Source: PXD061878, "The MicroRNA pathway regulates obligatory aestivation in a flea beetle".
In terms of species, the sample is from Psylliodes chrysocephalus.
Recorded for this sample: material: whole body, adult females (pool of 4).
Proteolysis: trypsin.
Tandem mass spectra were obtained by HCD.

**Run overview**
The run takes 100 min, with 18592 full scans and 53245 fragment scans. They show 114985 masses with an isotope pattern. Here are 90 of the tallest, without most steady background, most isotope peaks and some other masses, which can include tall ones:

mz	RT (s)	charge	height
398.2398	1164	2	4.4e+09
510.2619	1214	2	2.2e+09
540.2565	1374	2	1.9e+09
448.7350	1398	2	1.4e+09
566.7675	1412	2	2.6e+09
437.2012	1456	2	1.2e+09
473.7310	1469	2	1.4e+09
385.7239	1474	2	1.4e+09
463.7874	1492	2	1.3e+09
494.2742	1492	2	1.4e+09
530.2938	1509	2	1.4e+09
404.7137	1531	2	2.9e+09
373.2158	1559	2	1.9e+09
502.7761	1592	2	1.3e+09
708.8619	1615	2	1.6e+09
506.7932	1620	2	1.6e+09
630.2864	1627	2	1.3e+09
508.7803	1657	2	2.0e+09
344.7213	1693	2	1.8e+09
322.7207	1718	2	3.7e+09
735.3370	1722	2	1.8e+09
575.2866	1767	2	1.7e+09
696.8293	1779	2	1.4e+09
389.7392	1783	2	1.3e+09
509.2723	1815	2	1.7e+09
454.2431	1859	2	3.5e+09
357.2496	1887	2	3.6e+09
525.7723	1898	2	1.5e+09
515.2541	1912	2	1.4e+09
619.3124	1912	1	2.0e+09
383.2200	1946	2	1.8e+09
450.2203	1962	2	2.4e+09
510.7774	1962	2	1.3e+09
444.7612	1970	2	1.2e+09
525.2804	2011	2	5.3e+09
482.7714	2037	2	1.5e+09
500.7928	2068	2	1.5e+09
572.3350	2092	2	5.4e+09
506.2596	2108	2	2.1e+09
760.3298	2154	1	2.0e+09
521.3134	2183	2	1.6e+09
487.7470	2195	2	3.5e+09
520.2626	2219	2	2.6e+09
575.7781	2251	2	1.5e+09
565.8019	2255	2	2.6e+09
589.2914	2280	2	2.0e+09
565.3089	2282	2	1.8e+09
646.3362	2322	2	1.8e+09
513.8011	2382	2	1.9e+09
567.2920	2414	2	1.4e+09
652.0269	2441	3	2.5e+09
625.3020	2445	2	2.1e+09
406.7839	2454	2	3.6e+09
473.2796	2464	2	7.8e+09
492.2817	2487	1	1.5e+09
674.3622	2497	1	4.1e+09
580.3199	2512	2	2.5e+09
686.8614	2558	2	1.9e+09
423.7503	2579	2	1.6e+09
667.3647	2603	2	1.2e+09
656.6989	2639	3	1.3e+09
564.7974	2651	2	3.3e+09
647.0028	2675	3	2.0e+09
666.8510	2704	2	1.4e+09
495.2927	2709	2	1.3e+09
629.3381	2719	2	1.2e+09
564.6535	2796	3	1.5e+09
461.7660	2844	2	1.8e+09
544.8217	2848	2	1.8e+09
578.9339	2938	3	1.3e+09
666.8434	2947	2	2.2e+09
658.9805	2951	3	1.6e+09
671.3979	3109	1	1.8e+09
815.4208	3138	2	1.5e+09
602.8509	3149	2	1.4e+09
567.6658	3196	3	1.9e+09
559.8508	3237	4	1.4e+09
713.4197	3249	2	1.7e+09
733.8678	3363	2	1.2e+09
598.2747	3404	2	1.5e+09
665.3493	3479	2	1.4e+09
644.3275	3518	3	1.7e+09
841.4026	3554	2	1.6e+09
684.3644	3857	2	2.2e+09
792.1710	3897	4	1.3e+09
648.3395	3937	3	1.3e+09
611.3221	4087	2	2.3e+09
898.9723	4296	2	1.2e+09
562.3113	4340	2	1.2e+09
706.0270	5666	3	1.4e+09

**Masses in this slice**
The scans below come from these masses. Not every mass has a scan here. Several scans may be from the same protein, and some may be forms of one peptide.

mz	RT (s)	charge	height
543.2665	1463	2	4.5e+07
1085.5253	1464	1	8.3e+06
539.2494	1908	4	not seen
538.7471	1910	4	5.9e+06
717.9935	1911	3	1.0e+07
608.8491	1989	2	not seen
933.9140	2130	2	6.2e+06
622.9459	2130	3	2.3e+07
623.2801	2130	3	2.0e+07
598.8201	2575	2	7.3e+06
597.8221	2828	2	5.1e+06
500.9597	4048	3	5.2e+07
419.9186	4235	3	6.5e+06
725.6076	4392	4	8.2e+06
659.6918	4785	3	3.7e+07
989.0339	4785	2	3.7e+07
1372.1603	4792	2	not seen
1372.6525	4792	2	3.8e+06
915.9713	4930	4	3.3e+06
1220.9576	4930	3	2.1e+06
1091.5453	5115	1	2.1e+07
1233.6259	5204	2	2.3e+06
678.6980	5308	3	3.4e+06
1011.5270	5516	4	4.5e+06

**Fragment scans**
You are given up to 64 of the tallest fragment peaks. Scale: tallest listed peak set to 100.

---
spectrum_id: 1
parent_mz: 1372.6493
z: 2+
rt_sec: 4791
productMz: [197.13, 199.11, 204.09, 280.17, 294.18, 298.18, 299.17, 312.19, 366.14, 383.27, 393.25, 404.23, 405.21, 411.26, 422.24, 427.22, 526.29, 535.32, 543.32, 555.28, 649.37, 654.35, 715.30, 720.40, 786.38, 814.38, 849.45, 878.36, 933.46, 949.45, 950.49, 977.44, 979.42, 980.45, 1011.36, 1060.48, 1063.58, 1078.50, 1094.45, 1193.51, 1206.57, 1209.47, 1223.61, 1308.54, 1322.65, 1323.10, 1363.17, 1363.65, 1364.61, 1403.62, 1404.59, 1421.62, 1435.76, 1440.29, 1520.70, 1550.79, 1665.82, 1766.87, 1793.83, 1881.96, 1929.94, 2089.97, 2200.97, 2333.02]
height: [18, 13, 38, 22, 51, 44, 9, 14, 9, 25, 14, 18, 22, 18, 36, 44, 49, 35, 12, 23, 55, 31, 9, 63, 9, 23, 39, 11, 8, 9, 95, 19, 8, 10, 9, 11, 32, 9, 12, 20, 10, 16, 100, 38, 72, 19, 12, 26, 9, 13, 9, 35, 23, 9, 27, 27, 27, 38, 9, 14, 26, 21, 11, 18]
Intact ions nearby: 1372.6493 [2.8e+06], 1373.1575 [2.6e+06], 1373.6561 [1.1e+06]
Fragment annotation:
y2+ +FK: 294.18
y3+ +Q: 422.24
y4+ +L: 535.32
y5+ +N: 649.37
y6+ +A: 720.40
y7+ +E: 849.45
y8+ +T: 950.49
y9+ +I: 1063.58
y10+ +C(cam): 1223.61
y12+ +IV: 1435.76
y13+ +D: 1550.79
y14+ +D: 1665.82
y15+ +T: 1766.87
y16+ +Y: 1929.94
y17+ +C(cam): 2089.97
b2+ +VP: 197.13
b3+ +T: 298.18
b4+ +I: 411.26
b5+ +D: 526.29
b6+ +Q: 654.35
b7+ +C(cam): 814.38
b8+ +Y: 977.44
b9+ +T: 1078.50
b10+ +D: 1193.51
b11+ +D: 1308.54
b12+ +I: 1421.62
b13+ +V: 1520.70
b15+ +C(cam)I: 1793.83
y3-H2O+: 404.23
y3-NH3+: 405.21
y8-NH3+: 933.46
y10-NH3+: 1206.57
y18-NH3+: 2200.97
b3-H2O+: 280.17
b4-H2O+: 393.25
b9-H2O+: 1060.48
b12-H2O+: 1403.62
b12-NH3+: 1404.59
a4+: 383.27
a8+: 949.45
prec-NH3++: 1363.65
PT internal: 199.11
PTI internal: 312.19
PTID internal: 427.22
PTIDQ internal: 555.28
Peptide call: VPTIDQC(cam)YTDDIVC(cam)ITEANLQFK via the M+1 peak (good, 95%)

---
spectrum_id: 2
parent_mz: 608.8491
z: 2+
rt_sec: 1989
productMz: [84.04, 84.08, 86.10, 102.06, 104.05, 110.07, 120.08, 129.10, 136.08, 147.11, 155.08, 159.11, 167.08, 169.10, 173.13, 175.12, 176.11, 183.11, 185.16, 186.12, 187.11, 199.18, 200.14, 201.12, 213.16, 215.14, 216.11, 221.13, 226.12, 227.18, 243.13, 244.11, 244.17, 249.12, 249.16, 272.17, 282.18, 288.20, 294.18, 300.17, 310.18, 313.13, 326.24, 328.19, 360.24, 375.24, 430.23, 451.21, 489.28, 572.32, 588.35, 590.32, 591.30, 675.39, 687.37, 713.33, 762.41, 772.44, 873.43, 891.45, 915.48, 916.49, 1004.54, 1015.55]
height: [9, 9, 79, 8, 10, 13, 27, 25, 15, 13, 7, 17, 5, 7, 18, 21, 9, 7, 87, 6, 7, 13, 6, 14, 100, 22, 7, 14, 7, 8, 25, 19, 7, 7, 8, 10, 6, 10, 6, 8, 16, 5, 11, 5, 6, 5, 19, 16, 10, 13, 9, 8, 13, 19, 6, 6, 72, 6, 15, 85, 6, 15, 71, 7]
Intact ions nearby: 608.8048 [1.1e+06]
Fragment annotation:
y1+ +R: 175.12
y2+ +I: 288.20
y3+ +S: 375.24
y4+ +N: 489.28
y5+ +V: 588.35
y6+ +S: 675.39
y7+ +S: 762.41
y8+ +E: 891.45
y9+ +I: 1004.54
b2+ +VL: 213.16
b3+ +I: 326.24
y8-H2O+: 873.43
a2+: 185.16
SV-CO internal: 159.11
SV-H2O internal: 169.10
SI-CO internal: 173.13
SI-H2O internal: 183.11
SV internal: 187.11
LI-CO internal: 199.18
SI internal: 201.12
IE-CO internal: 215.14
LI internal: 227.18
IE internal: 243.13
immonium E-H2O: 84.04
immonium L/I: 86.10
immonium E: 102.06
Peptide call: VLIESSVNSIR (firm, 99%)

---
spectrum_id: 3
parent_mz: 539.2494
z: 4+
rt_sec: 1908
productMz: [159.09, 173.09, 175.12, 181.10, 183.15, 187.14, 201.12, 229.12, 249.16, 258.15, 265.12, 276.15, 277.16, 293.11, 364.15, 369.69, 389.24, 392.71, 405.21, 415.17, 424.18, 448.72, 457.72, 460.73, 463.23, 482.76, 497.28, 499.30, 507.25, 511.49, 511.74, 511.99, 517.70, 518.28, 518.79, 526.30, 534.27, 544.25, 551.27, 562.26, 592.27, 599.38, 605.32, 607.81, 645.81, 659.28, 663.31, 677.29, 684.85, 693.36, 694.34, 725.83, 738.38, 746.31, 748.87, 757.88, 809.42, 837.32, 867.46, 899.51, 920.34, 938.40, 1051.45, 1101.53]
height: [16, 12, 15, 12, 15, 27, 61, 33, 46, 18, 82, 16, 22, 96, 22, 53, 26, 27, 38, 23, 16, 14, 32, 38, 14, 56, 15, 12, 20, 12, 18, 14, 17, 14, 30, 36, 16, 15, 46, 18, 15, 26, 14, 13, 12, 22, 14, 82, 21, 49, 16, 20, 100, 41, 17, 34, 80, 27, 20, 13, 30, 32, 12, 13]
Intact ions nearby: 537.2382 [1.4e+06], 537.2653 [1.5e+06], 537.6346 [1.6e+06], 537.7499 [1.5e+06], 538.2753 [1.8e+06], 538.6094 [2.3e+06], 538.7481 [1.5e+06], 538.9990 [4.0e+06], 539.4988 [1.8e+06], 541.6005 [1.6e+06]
Fragment annotation:
y2+ +EK: 276.15
y3+ +L: 389.24
y4+ +H: 526.30
y6+ +PD: 738.38
y6++: 369.69
y7+ +A: 809.42
y7++: 405.21
y9+ +YE: 1101.53
y9++: 551.27
y10++ +L: 607.81
b4+: 562.26
b5+ +D: 677.29
b6+ +C(cam): 837.32
b8+ +TL: 1051.45
y2-H2O+: 258.15
y8-H2O++: 460.73
b4-H2O+: 544.25
b5-H2O+: 659.28
a4+: 534.27
YEA internal: 364.15
PDHL internal: 463.23
TLYE internal: 507.25
PDHLE internal: 592.27
Peptide call: ERFEDC(cam)TLYEAPDHLEK via the M+2 peak (firm, 99%)

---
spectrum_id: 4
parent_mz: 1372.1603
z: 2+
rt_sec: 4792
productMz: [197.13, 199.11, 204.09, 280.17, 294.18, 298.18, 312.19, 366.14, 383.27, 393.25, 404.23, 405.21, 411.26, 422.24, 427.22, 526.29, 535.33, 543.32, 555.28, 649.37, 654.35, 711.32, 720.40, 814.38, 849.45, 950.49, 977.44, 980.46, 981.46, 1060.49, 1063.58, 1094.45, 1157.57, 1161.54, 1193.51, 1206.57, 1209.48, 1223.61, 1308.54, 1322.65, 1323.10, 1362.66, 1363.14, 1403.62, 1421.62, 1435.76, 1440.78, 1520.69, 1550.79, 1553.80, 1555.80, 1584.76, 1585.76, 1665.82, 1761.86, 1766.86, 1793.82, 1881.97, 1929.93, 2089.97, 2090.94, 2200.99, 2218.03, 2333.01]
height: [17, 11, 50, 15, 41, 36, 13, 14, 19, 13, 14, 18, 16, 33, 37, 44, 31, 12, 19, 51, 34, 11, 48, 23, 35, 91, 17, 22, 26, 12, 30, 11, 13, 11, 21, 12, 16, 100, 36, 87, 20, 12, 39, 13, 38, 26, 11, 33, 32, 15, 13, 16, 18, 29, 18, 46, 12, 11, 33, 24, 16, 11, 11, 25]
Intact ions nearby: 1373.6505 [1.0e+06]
Fragment annotation:
y2+ +FK: 294.18
y3+ +Q: 422.24
y4+ +L: 535.33
y5+ +N: 649.37
y6+ +A: 720.40
y7+ +E: 849.45
y8+ +T: 950.49
y9+ +I: 1063.58
y10+ +C(cam): 1223.61
y12+ +IV: 1435.76
y13+ +D: 1550.79
y14+ +D: 1665.82
y15+ +T: 1766.86
y16+ +Y: 1929.93
y17+ +C(cam): 2089.97
y18+ +Q: 2218.03
b2+ +VP: 197.13
b3+ +T: 298.18
b4+ +I: 411.26
b5+ +D: 526.29
b6+ +Q: 654.35
b7+ +C(cam): 814.38
b8+ +Y: 977.44
b10+ +TD: 1193.51
b11+ +D: 1308.54
b12+ +I: 1421.62
b13+ +V: 1520.69
b15+ +C(cam)I: 1793.82
y3-H2O+: 404.23
y3-NH3+: 405.21
y18-NH3+: 2200.99
b3-H2O+: 280.17
b4-H2O+: 393.25
b9-H2O+: 1060.49
b12-H2O+: 1403.62
a4+: 383.27
prec-H2O++: 1363.14
PT internal: 199.11
PTI internal: 312.19
PTID internal: 427.22
PTIDQ internal: 555.28
Peptide call: VPTIDQC(cam)YTDDIVC(cam)ITEANLQFK (fair, 80%); alternatively PVTIDQC(cam)YTDDIVC(cam)ITEANLQFK (speculative, 10%)
These differ by one swap of neighbours.

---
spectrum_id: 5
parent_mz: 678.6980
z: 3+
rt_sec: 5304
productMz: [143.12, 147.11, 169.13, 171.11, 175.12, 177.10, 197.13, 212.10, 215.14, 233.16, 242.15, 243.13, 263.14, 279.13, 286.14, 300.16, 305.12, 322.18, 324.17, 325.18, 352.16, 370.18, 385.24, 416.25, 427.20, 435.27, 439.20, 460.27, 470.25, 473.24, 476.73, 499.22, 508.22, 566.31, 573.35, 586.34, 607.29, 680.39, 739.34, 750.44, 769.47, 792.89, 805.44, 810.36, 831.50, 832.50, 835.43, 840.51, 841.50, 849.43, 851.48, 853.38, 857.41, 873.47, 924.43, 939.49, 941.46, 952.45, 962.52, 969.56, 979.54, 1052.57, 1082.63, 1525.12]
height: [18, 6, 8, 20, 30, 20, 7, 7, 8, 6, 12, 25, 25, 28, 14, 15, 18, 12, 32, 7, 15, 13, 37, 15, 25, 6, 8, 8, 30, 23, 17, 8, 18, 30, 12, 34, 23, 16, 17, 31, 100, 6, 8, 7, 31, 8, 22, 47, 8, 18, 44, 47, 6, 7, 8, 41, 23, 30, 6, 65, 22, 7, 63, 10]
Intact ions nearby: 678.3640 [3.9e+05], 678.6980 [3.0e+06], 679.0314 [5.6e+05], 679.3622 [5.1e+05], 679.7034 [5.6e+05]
Fragment annotation:
y1+ +R: 175.12
y3+ +WV: 460.27
y4+ +I: 573.35
y6+ +PV: 769.47
y6++: 385.24
y7+ +A: 840.51
y8+ +E: 969.56
y9+ +L: 1082.63
b2+ +(cam)-FF: 352.16
b3+ +S: 439.20
b6+ +SVN: 739.34
b7+ +N: 853.38
b8+ +V: 952.45
b4-H2O+: 508.22
b5-H2O+: 607.29
a1+: 177.10
a2+: 324.17
PV-CO internal: 169.13
PV internal: 197.13
LE-CO internal: 215.14
LE internal: 243.13
Peptide call: (cam)-FFSSVNNVLEAPVIWVR (tentative, 60%)

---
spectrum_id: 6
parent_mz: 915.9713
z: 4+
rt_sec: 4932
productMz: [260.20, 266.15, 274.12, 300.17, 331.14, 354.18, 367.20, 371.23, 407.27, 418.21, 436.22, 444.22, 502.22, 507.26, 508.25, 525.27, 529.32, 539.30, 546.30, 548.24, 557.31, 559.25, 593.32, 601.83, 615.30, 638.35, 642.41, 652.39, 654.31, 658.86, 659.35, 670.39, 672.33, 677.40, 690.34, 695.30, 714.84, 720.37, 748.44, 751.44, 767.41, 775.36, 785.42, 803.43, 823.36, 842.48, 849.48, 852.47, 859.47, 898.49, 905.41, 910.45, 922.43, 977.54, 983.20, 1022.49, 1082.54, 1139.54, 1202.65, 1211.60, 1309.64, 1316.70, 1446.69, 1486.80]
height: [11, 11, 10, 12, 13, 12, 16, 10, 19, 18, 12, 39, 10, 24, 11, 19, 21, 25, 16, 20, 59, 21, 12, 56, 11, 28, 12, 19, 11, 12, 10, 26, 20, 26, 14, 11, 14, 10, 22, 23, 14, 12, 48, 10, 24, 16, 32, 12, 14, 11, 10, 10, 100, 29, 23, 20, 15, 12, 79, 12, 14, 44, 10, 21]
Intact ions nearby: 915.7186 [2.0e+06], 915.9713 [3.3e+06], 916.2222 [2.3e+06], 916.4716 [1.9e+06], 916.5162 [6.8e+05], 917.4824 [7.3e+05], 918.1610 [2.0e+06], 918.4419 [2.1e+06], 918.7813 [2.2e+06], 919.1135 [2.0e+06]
Fragment annotation:
y2+ +LK: 260.20
y3+ +F: 407.27
y6+ +GNV: 677.40
y7+ +A: 748.44
y8+ +T: 849.48
y9+ +Q: 977.54
y11+ +PQ: 1202.65
y11++: 601.83
y12+ +N: 1316.70
y12++: 658.86
y14+ +GI: 1486.80
b5+: 548.24
b6+ +F: 695.30
b7+ +Q: 823.36
b8+ +V: 922.43
b14+: 1446.69
y11-NH3++: 593.32
b8-NH3+: 905.41
PPA internal: 266.15
PQQ internal: 354.18
PPAT internal: 367.20
GNVF internal: 418.21
PPATSA internal: 525.27
Peptide call: FAAEEFQVPPATSAIITDDGIGINPQQTAGNVFLK via the M+1 peak (good, 90%)

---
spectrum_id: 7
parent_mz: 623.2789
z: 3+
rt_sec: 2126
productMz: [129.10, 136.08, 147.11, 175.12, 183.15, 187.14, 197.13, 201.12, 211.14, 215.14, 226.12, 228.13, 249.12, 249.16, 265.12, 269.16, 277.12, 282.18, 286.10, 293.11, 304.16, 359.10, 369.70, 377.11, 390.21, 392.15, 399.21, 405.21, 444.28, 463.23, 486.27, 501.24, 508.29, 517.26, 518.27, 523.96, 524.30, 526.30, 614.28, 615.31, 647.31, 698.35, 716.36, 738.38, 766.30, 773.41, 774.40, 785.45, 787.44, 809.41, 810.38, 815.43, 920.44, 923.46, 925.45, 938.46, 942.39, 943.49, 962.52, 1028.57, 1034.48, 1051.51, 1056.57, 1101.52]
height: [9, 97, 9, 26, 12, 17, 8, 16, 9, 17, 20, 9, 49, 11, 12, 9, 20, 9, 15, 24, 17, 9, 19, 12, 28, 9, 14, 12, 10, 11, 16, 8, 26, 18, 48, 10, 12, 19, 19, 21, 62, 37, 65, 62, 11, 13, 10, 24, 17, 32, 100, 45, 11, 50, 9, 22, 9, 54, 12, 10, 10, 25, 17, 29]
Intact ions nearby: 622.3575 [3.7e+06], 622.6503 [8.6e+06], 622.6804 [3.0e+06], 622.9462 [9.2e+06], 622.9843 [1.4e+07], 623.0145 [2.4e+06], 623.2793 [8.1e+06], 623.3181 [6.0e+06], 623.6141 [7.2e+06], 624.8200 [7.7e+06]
Fragment annotation:
y1+ +K: 147.11
y4+ +HLE: 526.30
y6+ +PD: 738.38
y6++: 369.70
y7+ +A: 809.41
y7++: 405.21
y8+ +E: 938.46
y9+ +Y: 1101.52
b2+ +FE: 277.12
b3+ +D: 392.15
b6+ +C(cam)TL: 766.30
y1-H2O+: 129.10
y4-H2O+: 508.29
y8-H2O+: 920.44
a2+: 249.12
DC(cam)T-H2O internal: 359.10
DC(cam)T internal: 377.11
PDHL internal: 463.23
immonium Y: 136.08
Peptide call: FEDC(cam)TLYEAPDHLEK via the M+1 peak (firm, 99%)

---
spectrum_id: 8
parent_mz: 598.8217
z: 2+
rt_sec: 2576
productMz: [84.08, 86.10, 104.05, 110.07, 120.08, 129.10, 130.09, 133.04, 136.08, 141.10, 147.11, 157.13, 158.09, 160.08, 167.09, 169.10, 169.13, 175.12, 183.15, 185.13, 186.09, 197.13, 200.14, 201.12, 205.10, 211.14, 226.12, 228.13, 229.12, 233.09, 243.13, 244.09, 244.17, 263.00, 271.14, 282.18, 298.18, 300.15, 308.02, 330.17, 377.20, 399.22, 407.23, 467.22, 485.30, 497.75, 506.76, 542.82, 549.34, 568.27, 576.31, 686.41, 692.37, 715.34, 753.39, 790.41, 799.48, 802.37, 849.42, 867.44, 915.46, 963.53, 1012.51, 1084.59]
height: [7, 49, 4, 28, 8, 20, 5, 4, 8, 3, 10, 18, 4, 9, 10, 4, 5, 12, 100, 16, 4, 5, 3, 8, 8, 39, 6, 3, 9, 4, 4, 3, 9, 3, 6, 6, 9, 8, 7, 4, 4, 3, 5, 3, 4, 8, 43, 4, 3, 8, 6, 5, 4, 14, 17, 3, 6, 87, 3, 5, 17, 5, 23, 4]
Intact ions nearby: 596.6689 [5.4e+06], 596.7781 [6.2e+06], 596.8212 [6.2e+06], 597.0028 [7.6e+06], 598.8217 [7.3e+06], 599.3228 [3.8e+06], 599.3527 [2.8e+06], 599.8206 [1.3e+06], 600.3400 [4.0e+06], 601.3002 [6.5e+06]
Fragment annotation:
y1+ +R: 175.12
y3+ +YE: 467.22
y4+ +T: 568.27
y5+ +F: 715.34
y6+ +S: 802.37
y7+ +I: 915.46
y8+ +P: 1012.51
y8++: 506.76
b2+ +IA: 185.13
b3+ +P: 282.18
y1-NH3+: 158.09
y8-H2O++: 497.75
a2+: 157.13
AP-CO internal: 141.10
AP internal: 169.10
PI-CO internal: 183.15
IS internal: 201.12
PI internal: 211.14
PIS internal: 298.18
immonium L/I: 86.10
immonium F: 120.08
immonium Y: 136.08
Peptide call: IAPISFTYER (firm, 99%)

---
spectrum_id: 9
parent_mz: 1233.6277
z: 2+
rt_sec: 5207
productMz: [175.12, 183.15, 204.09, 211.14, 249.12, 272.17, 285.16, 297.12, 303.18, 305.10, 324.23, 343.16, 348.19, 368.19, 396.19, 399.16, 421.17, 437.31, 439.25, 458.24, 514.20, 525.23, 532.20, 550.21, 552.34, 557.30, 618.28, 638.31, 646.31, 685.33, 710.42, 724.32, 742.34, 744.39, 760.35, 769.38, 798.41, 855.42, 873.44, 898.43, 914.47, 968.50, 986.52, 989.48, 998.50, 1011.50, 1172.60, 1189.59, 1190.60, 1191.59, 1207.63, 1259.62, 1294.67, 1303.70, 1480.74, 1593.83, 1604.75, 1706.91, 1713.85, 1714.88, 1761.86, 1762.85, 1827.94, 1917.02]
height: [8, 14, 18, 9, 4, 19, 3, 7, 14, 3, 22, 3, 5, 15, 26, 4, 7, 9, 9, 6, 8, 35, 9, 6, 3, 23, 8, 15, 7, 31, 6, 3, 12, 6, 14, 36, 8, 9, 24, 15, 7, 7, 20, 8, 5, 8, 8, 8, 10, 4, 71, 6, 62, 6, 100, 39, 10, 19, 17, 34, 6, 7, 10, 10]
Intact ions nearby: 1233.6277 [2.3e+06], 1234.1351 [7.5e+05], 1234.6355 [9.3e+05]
Fragment annotation:
y1+ +R: 175.12
y2+ +P: 272.17
y4+ +GE: 458.24
y5+ +V: 557.30
y7+ +PD: 769.38
y8+ +E: 898.43
y9+ +I: 1011.50
y11+ +PV: 1207.63
y12+ +S: 1294.67
y13+ +W: 1480.74
y14+ +I: 1593.83
y15+ +L: 1706.91
b5+: 550.21
b7+ +PI: 760.35
b8+ +L: 873.44
b9+ +I: 986.52
b10+ +W: 1172.60
y11-NH3+: 1190.60
b5-H2O+: 532.20
b7-H2O+: 742.34
b8-H2O+: 855.42
b9-H2O+: 968.50
a2+: 249.12
PI-CO internal: 183.15
PI internal: 211.14
PIL internal: 324.23
FGTD internal: 421.17
PILI internal: 437.31
DPIL internal: 439.25
PILIWS internal: 710.42
Peptide call: EFGTDPILIWSPVIEPDVGEPR (firm, 99%)

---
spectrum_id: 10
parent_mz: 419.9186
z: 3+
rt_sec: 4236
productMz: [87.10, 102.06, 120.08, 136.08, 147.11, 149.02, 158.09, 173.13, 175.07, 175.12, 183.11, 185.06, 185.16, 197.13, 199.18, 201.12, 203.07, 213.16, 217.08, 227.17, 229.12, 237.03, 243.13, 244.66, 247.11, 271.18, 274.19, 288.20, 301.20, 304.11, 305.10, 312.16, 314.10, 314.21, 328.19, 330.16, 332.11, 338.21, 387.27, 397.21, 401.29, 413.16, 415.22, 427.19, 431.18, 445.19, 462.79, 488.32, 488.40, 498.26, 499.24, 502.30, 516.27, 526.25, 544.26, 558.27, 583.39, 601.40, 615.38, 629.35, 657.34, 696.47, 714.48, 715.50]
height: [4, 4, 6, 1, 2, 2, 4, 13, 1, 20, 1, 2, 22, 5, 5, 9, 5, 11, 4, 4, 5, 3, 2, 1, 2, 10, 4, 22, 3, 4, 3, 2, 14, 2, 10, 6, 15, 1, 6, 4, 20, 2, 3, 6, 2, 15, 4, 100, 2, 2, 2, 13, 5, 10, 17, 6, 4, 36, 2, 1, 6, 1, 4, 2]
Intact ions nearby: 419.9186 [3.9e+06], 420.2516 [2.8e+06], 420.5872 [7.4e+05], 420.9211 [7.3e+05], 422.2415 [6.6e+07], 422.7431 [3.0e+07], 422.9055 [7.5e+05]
Fragment annotation:
y1+ +R: 175.12
y2+ +L: 288.20
y3+ +I: 401.29
y4+ +S: 488.32
y4++: 244.66
y5+ +L: 601.40
y5++: 301.20
y6+ +I: 714.48
b2+ +LV: 213.16
b3+ +D: 328.19
b4+ +S: 415.22
b5+ +E: 544.26
b6+ +I: 657.34
y1-NH3+: 158.09
y2-NH3+: 271.18
y5-H2O+: 583.39
y6-H2O+: 696.47
b4-H2O+: 397.21
b5-H2O+: 526.25
a2+: 185.16
a5+: 516.27
a6+: 629.35
LS-CO internal: 173.13
DS-CO internal: 175.07
LS-H2O internal: 183.11
DS-H2O internal: 185.06
IL-CO internal: 199.18
LS internal: 201.12
DS internal: 203.07
SE internal: 217.08
IL internal: 227.17
EI internal: 243.13
SEI-H2O internal: 312.16
DSE-H2O internal: 314.10
ILS internal: 314.21
SEI internal: 330.16
DSE internal: 332.11
VDSE internal: 431.18
DSEI internal: 445.19
immonium E: 102.06
Peptide call: LVDSEILSILR (firm, 99%)

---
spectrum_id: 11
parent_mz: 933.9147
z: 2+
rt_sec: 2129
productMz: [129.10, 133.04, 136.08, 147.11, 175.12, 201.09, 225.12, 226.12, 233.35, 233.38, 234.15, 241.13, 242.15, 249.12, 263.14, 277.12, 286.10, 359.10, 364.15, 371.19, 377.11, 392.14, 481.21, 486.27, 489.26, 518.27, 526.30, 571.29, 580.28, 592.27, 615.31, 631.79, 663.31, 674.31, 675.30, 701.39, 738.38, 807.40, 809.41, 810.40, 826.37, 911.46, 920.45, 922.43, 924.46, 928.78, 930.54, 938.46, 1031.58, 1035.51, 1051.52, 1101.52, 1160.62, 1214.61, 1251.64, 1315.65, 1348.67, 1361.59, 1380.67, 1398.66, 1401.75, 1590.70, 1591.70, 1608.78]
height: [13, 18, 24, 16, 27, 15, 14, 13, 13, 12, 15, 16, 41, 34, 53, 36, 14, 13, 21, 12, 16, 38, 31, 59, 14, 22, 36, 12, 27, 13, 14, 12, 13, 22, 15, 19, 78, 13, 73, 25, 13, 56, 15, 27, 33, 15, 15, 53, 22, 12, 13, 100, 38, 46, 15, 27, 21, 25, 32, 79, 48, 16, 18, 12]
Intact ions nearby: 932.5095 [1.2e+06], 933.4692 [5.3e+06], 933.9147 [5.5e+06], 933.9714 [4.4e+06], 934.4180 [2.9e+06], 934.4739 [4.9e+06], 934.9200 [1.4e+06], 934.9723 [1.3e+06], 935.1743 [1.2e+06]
Fragment annotation:
y1+ +K: 147.11
y4+ +HLE: 526.30
y6+ +PD: 738.38
y7+ +A: 809.41
y8+ +E: 938.46
y9+ +Y: 1101.52
y10+ +L: 1214.61
y11+ +T: 1315.65
b2+ +FE: 277.12
b3+ +D: 392.14
y1-H2O+: 129.10
y8-H2O+: 920.45
a2+: 249.12
a3+: 364.15
DC(cam)T-H2O internal: 359.10
DC(cam)T internal: 377.11
immonium C(cam): 133.04
immonium Y: 136.08
Peptide call: FEDC(cam)TLYEAPDHLEK (firm, 99%)
Looks chimeric with: TRLDETVQLYEQSQR, charge 2, m/z 933.47; its peaks: y1+ 175.12, b4+ 486.27, y4+ 518.27, b5+ 615.31, y8+ 1051.52, b11+ 1348.67, y11+ 1380.67, y13+ 1608.78

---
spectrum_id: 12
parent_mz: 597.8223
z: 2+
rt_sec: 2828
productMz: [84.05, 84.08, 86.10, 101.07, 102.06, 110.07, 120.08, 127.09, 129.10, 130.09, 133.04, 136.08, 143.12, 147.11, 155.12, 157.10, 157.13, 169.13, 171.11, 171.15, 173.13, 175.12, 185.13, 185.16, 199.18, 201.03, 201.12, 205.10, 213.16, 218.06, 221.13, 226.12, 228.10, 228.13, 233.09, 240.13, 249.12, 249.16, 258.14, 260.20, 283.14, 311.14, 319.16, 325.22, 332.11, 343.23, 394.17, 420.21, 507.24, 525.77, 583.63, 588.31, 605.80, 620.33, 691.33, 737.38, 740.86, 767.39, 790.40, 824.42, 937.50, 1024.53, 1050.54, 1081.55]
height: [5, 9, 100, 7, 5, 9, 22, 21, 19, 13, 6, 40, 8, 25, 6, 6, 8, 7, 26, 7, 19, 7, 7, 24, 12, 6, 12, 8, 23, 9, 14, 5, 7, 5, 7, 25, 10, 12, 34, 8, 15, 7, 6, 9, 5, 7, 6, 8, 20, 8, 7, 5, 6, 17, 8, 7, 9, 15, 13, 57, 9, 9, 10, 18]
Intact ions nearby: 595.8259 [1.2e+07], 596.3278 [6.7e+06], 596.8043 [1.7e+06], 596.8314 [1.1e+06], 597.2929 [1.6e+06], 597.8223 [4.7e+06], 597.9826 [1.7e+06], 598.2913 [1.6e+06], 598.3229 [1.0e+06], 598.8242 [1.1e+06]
Fragment annotation:
y1+ +K: 147.11
y3+ +GD: 319.16
y4+ +T: 420.21
y5+ +S: 507.24
y6+ +I: 620.33
y7+ +F: 767.39
y8+ +G: 824.42
y9+ +L: 937.50
y10+ +S: 1024.53
y11+ +G: 1081.55
b2+ +LG: 171.11
b3+ +S: 258.14
y1-H2O+: 129.10
y1-NH3+: 130.09
b3-H2O+: 240.13
a2+: 143.12
SL-CO internal: 173.13
SL internal: 201.12
immonium K-NH3: 84.08
immonium L/I: 86.10
immonium F: 120.08
Peptide call: LGSLGFISTGDK (firm, 99%)

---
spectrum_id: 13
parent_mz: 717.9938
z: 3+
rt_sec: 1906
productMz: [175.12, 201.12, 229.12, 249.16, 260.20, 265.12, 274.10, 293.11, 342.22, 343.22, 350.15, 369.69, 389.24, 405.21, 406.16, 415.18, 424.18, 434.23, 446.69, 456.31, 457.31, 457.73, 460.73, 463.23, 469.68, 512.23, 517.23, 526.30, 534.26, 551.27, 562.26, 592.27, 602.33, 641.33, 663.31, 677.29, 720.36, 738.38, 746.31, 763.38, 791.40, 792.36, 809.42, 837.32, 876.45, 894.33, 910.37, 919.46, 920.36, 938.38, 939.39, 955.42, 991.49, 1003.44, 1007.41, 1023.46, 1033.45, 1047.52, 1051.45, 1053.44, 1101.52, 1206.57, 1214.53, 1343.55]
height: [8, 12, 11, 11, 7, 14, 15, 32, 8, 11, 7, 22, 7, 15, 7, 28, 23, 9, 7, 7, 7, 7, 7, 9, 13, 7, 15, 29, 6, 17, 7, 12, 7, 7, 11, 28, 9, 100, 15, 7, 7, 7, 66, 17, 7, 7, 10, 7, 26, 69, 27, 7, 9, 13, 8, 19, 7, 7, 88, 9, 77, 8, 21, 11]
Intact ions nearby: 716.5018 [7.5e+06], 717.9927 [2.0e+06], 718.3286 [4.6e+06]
Relative to scan 11, the neutral mass is about 285.14 Da heavier. The peaks in common include scan 11's y4+, y6+, y7+ and y9+. Shifted by that mass: that scan's b2+ to 562.26 (b4+ here), b3+ to 677.29 (b5+ here).
Fragment annotation:
y3+ +LEK: 389.24
y4+ +H: 526.30
y5+ +D: 641.33
y6+ +P: 738.38
y6++: 369.69
y7+ +A: 809.42
y7++: 405.21
y9+ +YE: 1101.52
y9++: 551.27
b4+: 562.26
b5+ +D: 677.29
b6+ +C(cam): 837.32
b7+ +T: 938.38
b7++: 469.68
b8+ +L: 1051.45
b9+ +Y: 1214.53
b10+ +E: 1343.55
b16++: 1003.44
y6-H2O+: 720.36
y7-H2O+: 791.40
y8-H2O++: 460.73
b7-H2O+: 920.36
b8-H2O+: 1033.45
b8-H2O++: 517.23
a7+: 910.37
a8+: 1023.46
YE-CO internal: 265.12
YE internal: 293.11
PDH internal: 350.15
PDHL internal: 463.23
PDHLE internal: 592.27
Peptide call: ERFEDC(cam)TLYEAPDHLEK (firm, 99%)

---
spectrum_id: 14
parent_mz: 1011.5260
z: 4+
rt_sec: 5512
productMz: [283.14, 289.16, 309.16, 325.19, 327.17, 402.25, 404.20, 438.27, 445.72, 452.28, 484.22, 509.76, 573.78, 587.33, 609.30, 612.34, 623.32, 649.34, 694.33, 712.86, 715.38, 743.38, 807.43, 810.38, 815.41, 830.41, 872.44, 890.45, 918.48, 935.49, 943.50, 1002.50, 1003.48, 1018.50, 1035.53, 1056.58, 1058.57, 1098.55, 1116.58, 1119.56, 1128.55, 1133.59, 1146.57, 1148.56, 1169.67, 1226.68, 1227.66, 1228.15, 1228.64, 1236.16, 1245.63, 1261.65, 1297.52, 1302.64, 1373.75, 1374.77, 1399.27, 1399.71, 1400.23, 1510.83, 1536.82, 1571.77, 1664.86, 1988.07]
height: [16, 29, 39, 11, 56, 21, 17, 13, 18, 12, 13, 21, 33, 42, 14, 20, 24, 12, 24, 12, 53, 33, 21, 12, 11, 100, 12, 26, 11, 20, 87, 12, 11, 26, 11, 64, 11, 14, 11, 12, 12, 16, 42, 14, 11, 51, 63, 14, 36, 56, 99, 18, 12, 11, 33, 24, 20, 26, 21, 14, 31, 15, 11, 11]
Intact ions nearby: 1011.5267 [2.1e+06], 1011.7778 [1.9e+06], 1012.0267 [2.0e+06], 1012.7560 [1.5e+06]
Fragment annotation: nothing assigned
Peptide call: no confident match

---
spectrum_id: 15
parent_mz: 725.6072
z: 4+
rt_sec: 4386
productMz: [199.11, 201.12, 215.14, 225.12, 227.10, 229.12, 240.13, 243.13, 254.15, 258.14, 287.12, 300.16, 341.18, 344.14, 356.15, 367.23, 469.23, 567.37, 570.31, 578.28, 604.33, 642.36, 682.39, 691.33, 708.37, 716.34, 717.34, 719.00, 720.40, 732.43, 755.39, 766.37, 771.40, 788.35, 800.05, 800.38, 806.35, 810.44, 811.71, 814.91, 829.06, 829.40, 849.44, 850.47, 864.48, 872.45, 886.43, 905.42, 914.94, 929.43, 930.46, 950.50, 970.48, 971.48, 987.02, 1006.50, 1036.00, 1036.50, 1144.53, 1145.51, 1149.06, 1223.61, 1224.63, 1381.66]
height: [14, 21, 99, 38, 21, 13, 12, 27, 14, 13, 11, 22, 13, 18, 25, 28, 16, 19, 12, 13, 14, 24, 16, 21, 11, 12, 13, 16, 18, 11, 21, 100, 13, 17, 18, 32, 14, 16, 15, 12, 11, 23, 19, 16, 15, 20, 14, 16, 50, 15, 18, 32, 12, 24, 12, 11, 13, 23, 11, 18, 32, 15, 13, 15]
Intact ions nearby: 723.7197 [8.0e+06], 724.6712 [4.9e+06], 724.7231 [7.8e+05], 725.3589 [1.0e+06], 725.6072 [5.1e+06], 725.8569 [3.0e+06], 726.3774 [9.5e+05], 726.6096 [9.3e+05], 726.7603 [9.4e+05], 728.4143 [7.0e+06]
Fragment annotation:
y6+: 720.40
y7+ +E: 849.44
y8+ +T: 950.50
y10+ +C(cam)I: 1223.61
b5+: 567.37
b6+ +D: 682.39
b7+ +Q: 810.44
b8+ +C(cam): 970.48
Peptide call: RVPTIDQC(cam)YTDDIVC(cam)ITEANLQFK (good, 90%)

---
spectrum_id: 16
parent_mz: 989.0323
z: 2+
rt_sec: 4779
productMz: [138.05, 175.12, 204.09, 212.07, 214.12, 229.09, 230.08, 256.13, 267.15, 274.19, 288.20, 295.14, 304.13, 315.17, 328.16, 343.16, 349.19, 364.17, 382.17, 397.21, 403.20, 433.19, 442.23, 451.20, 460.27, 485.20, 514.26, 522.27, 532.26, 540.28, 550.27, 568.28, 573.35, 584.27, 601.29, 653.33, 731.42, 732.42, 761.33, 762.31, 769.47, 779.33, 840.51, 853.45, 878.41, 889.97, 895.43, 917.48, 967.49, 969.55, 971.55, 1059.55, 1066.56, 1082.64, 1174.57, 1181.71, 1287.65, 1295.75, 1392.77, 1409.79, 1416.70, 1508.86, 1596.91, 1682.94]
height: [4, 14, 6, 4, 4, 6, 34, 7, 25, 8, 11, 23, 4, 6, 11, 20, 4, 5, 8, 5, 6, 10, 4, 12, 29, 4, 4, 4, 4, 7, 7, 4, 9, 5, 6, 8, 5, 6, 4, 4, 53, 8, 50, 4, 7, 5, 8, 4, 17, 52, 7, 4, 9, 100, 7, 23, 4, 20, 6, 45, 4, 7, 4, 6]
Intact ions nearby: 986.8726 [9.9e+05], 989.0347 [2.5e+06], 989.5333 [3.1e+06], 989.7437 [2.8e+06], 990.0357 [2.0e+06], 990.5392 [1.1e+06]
Fragment annotation:
y1+ +R: 175.12
y2+ +V: 274.19
y3+ +W: 460.27
y4+ +I: 573.35
y6+ +PV: 769.47
y7+ +A: 840.51
y8+ +E: 969.55
y9+ +L: 1082.64
y10+ +V: 1181.71
y11+ +N: 1295.75
y12+ +N: 1409.79
y13+ +V: 1508.86
y15+ +SS: 1682.94
b2+ +FF: 295.14
b3+ +S: 382.17
b5+ +SV: 568.28
b8+ +NNV: 895.43
y12-NH3+: 1392.77
b3-H2O+: 364.17
b4-H2O+: 451.20
b5-H2O+: 550.27
b7-NH3+: 779.33
b8-NH3+: 878.41
a2+: 267.15
a5+: 540.28
VN internal: 214.12
NN internal: 229.09
VNN internal: 328.16
EAPV internal: 397.21
Peptide call: FFSSVNNVLEAPVIWVR (firm, 99%)

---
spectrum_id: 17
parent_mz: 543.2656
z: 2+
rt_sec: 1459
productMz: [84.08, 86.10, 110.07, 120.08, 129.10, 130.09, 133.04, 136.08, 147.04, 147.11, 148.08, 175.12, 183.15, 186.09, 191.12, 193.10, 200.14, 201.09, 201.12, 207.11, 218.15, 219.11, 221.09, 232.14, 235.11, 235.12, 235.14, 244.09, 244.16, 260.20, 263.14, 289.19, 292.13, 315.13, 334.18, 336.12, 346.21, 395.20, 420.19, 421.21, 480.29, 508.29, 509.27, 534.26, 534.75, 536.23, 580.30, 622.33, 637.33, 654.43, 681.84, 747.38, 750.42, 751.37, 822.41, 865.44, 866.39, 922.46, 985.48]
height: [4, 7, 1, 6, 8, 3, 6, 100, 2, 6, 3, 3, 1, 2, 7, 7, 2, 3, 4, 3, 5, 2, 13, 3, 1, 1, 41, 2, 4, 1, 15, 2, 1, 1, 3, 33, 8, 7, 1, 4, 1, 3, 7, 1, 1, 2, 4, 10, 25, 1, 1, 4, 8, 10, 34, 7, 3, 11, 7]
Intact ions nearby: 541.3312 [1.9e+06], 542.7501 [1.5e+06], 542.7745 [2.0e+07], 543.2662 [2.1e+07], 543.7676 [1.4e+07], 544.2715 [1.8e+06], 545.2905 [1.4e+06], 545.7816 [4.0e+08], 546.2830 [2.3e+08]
Fragment annotation:
y1+ +K: 147.11
y2+ +A: 218.15
y3+ +A: 289.19
y4+ +G: 346.21
y5+ +Y: 509.27
y6+ +A: 580.30
y7+ +G: 637.33
y8+ +L: 750.42
y9+ +D: 865.44
y10+ +G: 922.46
b2+ +YG: 221.09
b3+ +D: 336.12
y1-H2O+: 129.10
y1-NH3+: 130.09
y2-H2O+: 200.14
y2-NH3+: 201.12
a2+: 193.10
prec-H2O++: 534.26
prec-NH3++: 534.75
AY-CO internal: 207.11
AY internal: 235.11
GAY internal: 292.13
immonium K-NH3: 84.08
immonium L/I: 86.10
immonium Y: 136.08
Peptide call: YGDLGAYGAAK (firm, 99%)
Looks chimeric with: VYAENIYGR, charge 2, m/z 542.77; its peaks: y1+ 175.12, y2+ 232.14, b2+ 263.14, b3+ 334.18, y3+ 395.20, y4+ 508.29, y5+ 622.33, y6+ 751.37, y7+ 822.41, y8+ 985.48

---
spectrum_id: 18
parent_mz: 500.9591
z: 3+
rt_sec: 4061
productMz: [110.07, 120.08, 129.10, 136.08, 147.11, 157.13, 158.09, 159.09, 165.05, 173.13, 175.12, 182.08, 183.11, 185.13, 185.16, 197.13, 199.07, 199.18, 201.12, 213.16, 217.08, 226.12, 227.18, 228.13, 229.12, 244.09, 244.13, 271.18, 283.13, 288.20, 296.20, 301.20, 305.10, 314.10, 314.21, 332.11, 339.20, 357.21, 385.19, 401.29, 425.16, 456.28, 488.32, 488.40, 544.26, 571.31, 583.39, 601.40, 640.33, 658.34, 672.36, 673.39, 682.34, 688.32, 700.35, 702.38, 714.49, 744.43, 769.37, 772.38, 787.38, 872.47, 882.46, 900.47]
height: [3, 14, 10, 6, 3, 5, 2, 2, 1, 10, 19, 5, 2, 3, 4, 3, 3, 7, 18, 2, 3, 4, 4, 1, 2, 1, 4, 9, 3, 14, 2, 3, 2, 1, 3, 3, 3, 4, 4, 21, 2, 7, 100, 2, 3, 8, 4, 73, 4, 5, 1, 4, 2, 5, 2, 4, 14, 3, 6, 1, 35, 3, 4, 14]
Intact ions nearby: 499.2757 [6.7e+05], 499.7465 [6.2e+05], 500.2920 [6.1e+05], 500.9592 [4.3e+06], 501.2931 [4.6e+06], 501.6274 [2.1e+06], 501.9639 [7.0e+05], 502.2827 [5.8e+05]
Against scan 10, this peptide measures about 243.12 Da heavier. The peaks in common include that scan's y1+, y2+, y3+, y4+, y5+, y5++ and y6+. Moved by the same mass: that scan's b2+ to 456.28 (b4+ here), b3+ to 571.31 (b5+ here), b4+ to 658.34 (b6+ here), b5+ to 787.38 (b7+ here), b6+ to 900.47 (b8+ here).
Fragment annotation:
y1+ +R: 175.12
y2+ +L: 288.20
y3+ +I: 401.29
y4+ +S: 488.32
y5+ +L: 601.40
y5++: 301.20
y6+ +I: 714.49
b2+ +DK: 244.13
b3+ +L: 357.21
b4+ +V: 456.28
b5+ +D: 571.31
b6+ +S: 658.34
b7+ +E: 787.38
b8+ +I: 900.47
y1-NH3+: 158.09
y2-NH3+: 271.18
y5-H2O+: 583.39
b2-H2O+: 226.12
b3-H2O+: 339.20
b6-H2O+: 640.33
b7-H2O+: 769.37
b7-H2O++: 385.19
b8-H2O+: 882.46
a8+: 872.47
LS-CO internal: 173.13
LS-H2O internal: 183.11
LV-CO internal: 185.16
SE-H2O internal: 199.07
IL-CO internal: 199.18
LS internal: 201.12
LV internal: 213.16
SE internal: 217.08
IL internal: 227.18
ILS-H2O internal: 296.20
DSE-H2O internal: 314.10
ILS internal: 314.21
DSE internal: 332.11
Peptide call: DKLVDSEILSILR (firm, 99%)

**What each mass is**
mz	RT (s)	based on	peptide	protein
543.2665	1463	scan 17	YGDLGAYGAAK	NADH dehydrogenase [ubiquinone] 1 beta subcomplex subunit 10 (A0A9P0D1Q4)
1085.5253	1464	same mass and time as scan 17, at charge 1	YGDLGAYGAAK	NADH dehydrogenase [ubiquinone] 1 beta subcomplex subunit 10 (A0A9P0D1Q4)
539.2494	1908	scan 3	ERFEDC(cam)TLYEAPDHLEK via the M+2 peak	NADH dehydrogenase [ubiquinone] 1 beta subcomplex subunit 10 (A0A9P0D1Q4)
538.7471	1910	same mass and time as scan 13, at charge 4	ERFEDC(cam)TLYEAPDHLEK	NADH dehydrogenase [ubiquinone] 1 beta subcomplex subunit 10 (A0A9P0D1Q4)
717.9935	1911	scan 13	ERFEDC(cam)TLYEAPDHLEK	NADH dehydrogenase [ubiquinone] 1 beta subcomplex subunit 10 (A0A9P0D1Q4)
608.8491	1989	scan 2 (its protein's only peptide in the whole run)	VLIESSVNSIR	Actin-related protein 2/3 complex subunit 4 (A0A9P0D459) (rests on one peptide)
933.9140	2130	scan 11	FEDC(cam)TLYEAPDHLEK	NADH dehydrogenase [ubiquinone] 1 beta subcomplex subunit 10 (A0A9P0D1Q4)
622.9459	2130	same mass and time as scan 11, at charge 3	FEDC(cam)TLYEAPDHLEK	NADH dehydrogenase [ubiquinone] 1 beta subcomplex subunit 10 (A0A9P0D1Q4)
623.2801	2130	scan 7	FEDC(cam)TLYEAPDHLEK via the M+1 peak	NADH dehydrogenase [ubiquinone] 1 beta subcomplex subunit 10 (A0A9P0D1Q4)
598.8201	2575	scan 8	IAPISFTYER	Carboxylic ester hydrolase (A0A9P0CX68)
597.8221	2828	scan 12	LGSLGFISTGDK	Carboxylic ester hydrolase (A0A9P0CX68)
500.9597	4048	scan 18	DKLVDSEILSILR	NADH dehydrogenase [ubiquinone] 1 beta subcomplex subunit 10 (A0A9P0D1Q4)
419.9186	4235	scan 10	LVDSEILSILR	NADH dehydrogenase [ubiquinone] 1 beta subcomplex subunit 10 (A0A9P0D1Q4)
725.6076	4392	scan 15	RVPTIDQC(cam)YTDDIVC(cam)ITEANLQFK	NADH dehydrogenase [ubiquinone] 1 beta subcomplex subunit 10 (A0A9P0D1Q4)
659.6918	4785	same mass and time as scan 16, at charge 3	FFSSVNNVLEAPVIWVR	NADH dehydrogenase [ubiquinone] 1 beta subcomplex subunit 10 (A0A9P0D1Q4)
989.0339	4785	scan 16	FFSSVNNVLEAPVIWVR	NADH dehydrogenase [ubiquinone] 1 beta subcomplex subunit 10 (A0A9P0D1Q4)
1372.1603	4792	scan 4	VPTIDQC(cam)YTDDIVC(cam)ITEANLQFK (uncertain)	NADH dehydrogenase [ubiquinone] 1 beta subcomplex subunit 10 (A0A9P0D1Q4), if the peptide is right
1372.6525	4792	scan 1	VPTIDQC(cam)YTDDIVC(cam)ITEANLQFK via the M+1 peak	NADH dehydrogenase [ubiquinone] 1 beta subcomplex subunit 10 (A0A9P0D1Q4)
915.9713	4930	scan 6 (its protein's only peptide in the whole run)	FAAEEFQVPPATSAIITDDGIGINPQQTAGNVFLK via the M+1 peak	Ubiquitin-fold modifier 1 (A0A9P0GAA7) (rests on one peptide)
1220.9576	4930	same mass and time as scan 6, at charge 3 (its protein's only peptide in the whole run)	FAAEEFQVPPATSAIITDDGIGINPQQTAGNVFLK via the M+1 peak	Ubiquitin-fold modifier 1 (A0A9P0GAA7) (rests on one peptide)
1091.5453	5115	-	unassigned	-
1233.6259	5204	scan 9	EFGTDPILIWSPVIEPDVGEPR	Carboxylic ester hydrolase (A0A9P0CX68)
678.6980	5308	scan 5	(cam)-FFSSVNNVLEAPVIWVR (uncertain)	NADH dehydrogenase [ubiquinone] 1 beta subcomplex subunit 10 (A0A9P0D1Q4), if the peptide is right
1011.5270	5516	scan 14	unassigned	-

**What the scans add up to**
- Scans 1, 3, 7, 10, 11, 13, 15, 16, 17 and 18: 8 peptides of NADH dehydrogenase [ubiquinone] 1 beta subcomplex subunit 10 (PSYICH_LOCUS9742, A0A9P0D1Q4). These scans cover residues 14-30, 50-73, 75-104 and 123-133 of its 159 residues. Scans 4 and 5 may belong here too.
- Scans 8, 9 and 12: 3 peptides of Carboxylic ester hydrolase (PSYICH_LOCUS8580, A0A9P0CX68). These scans cover residues 158-169, 288-309 and 362-371 of its 562 residues.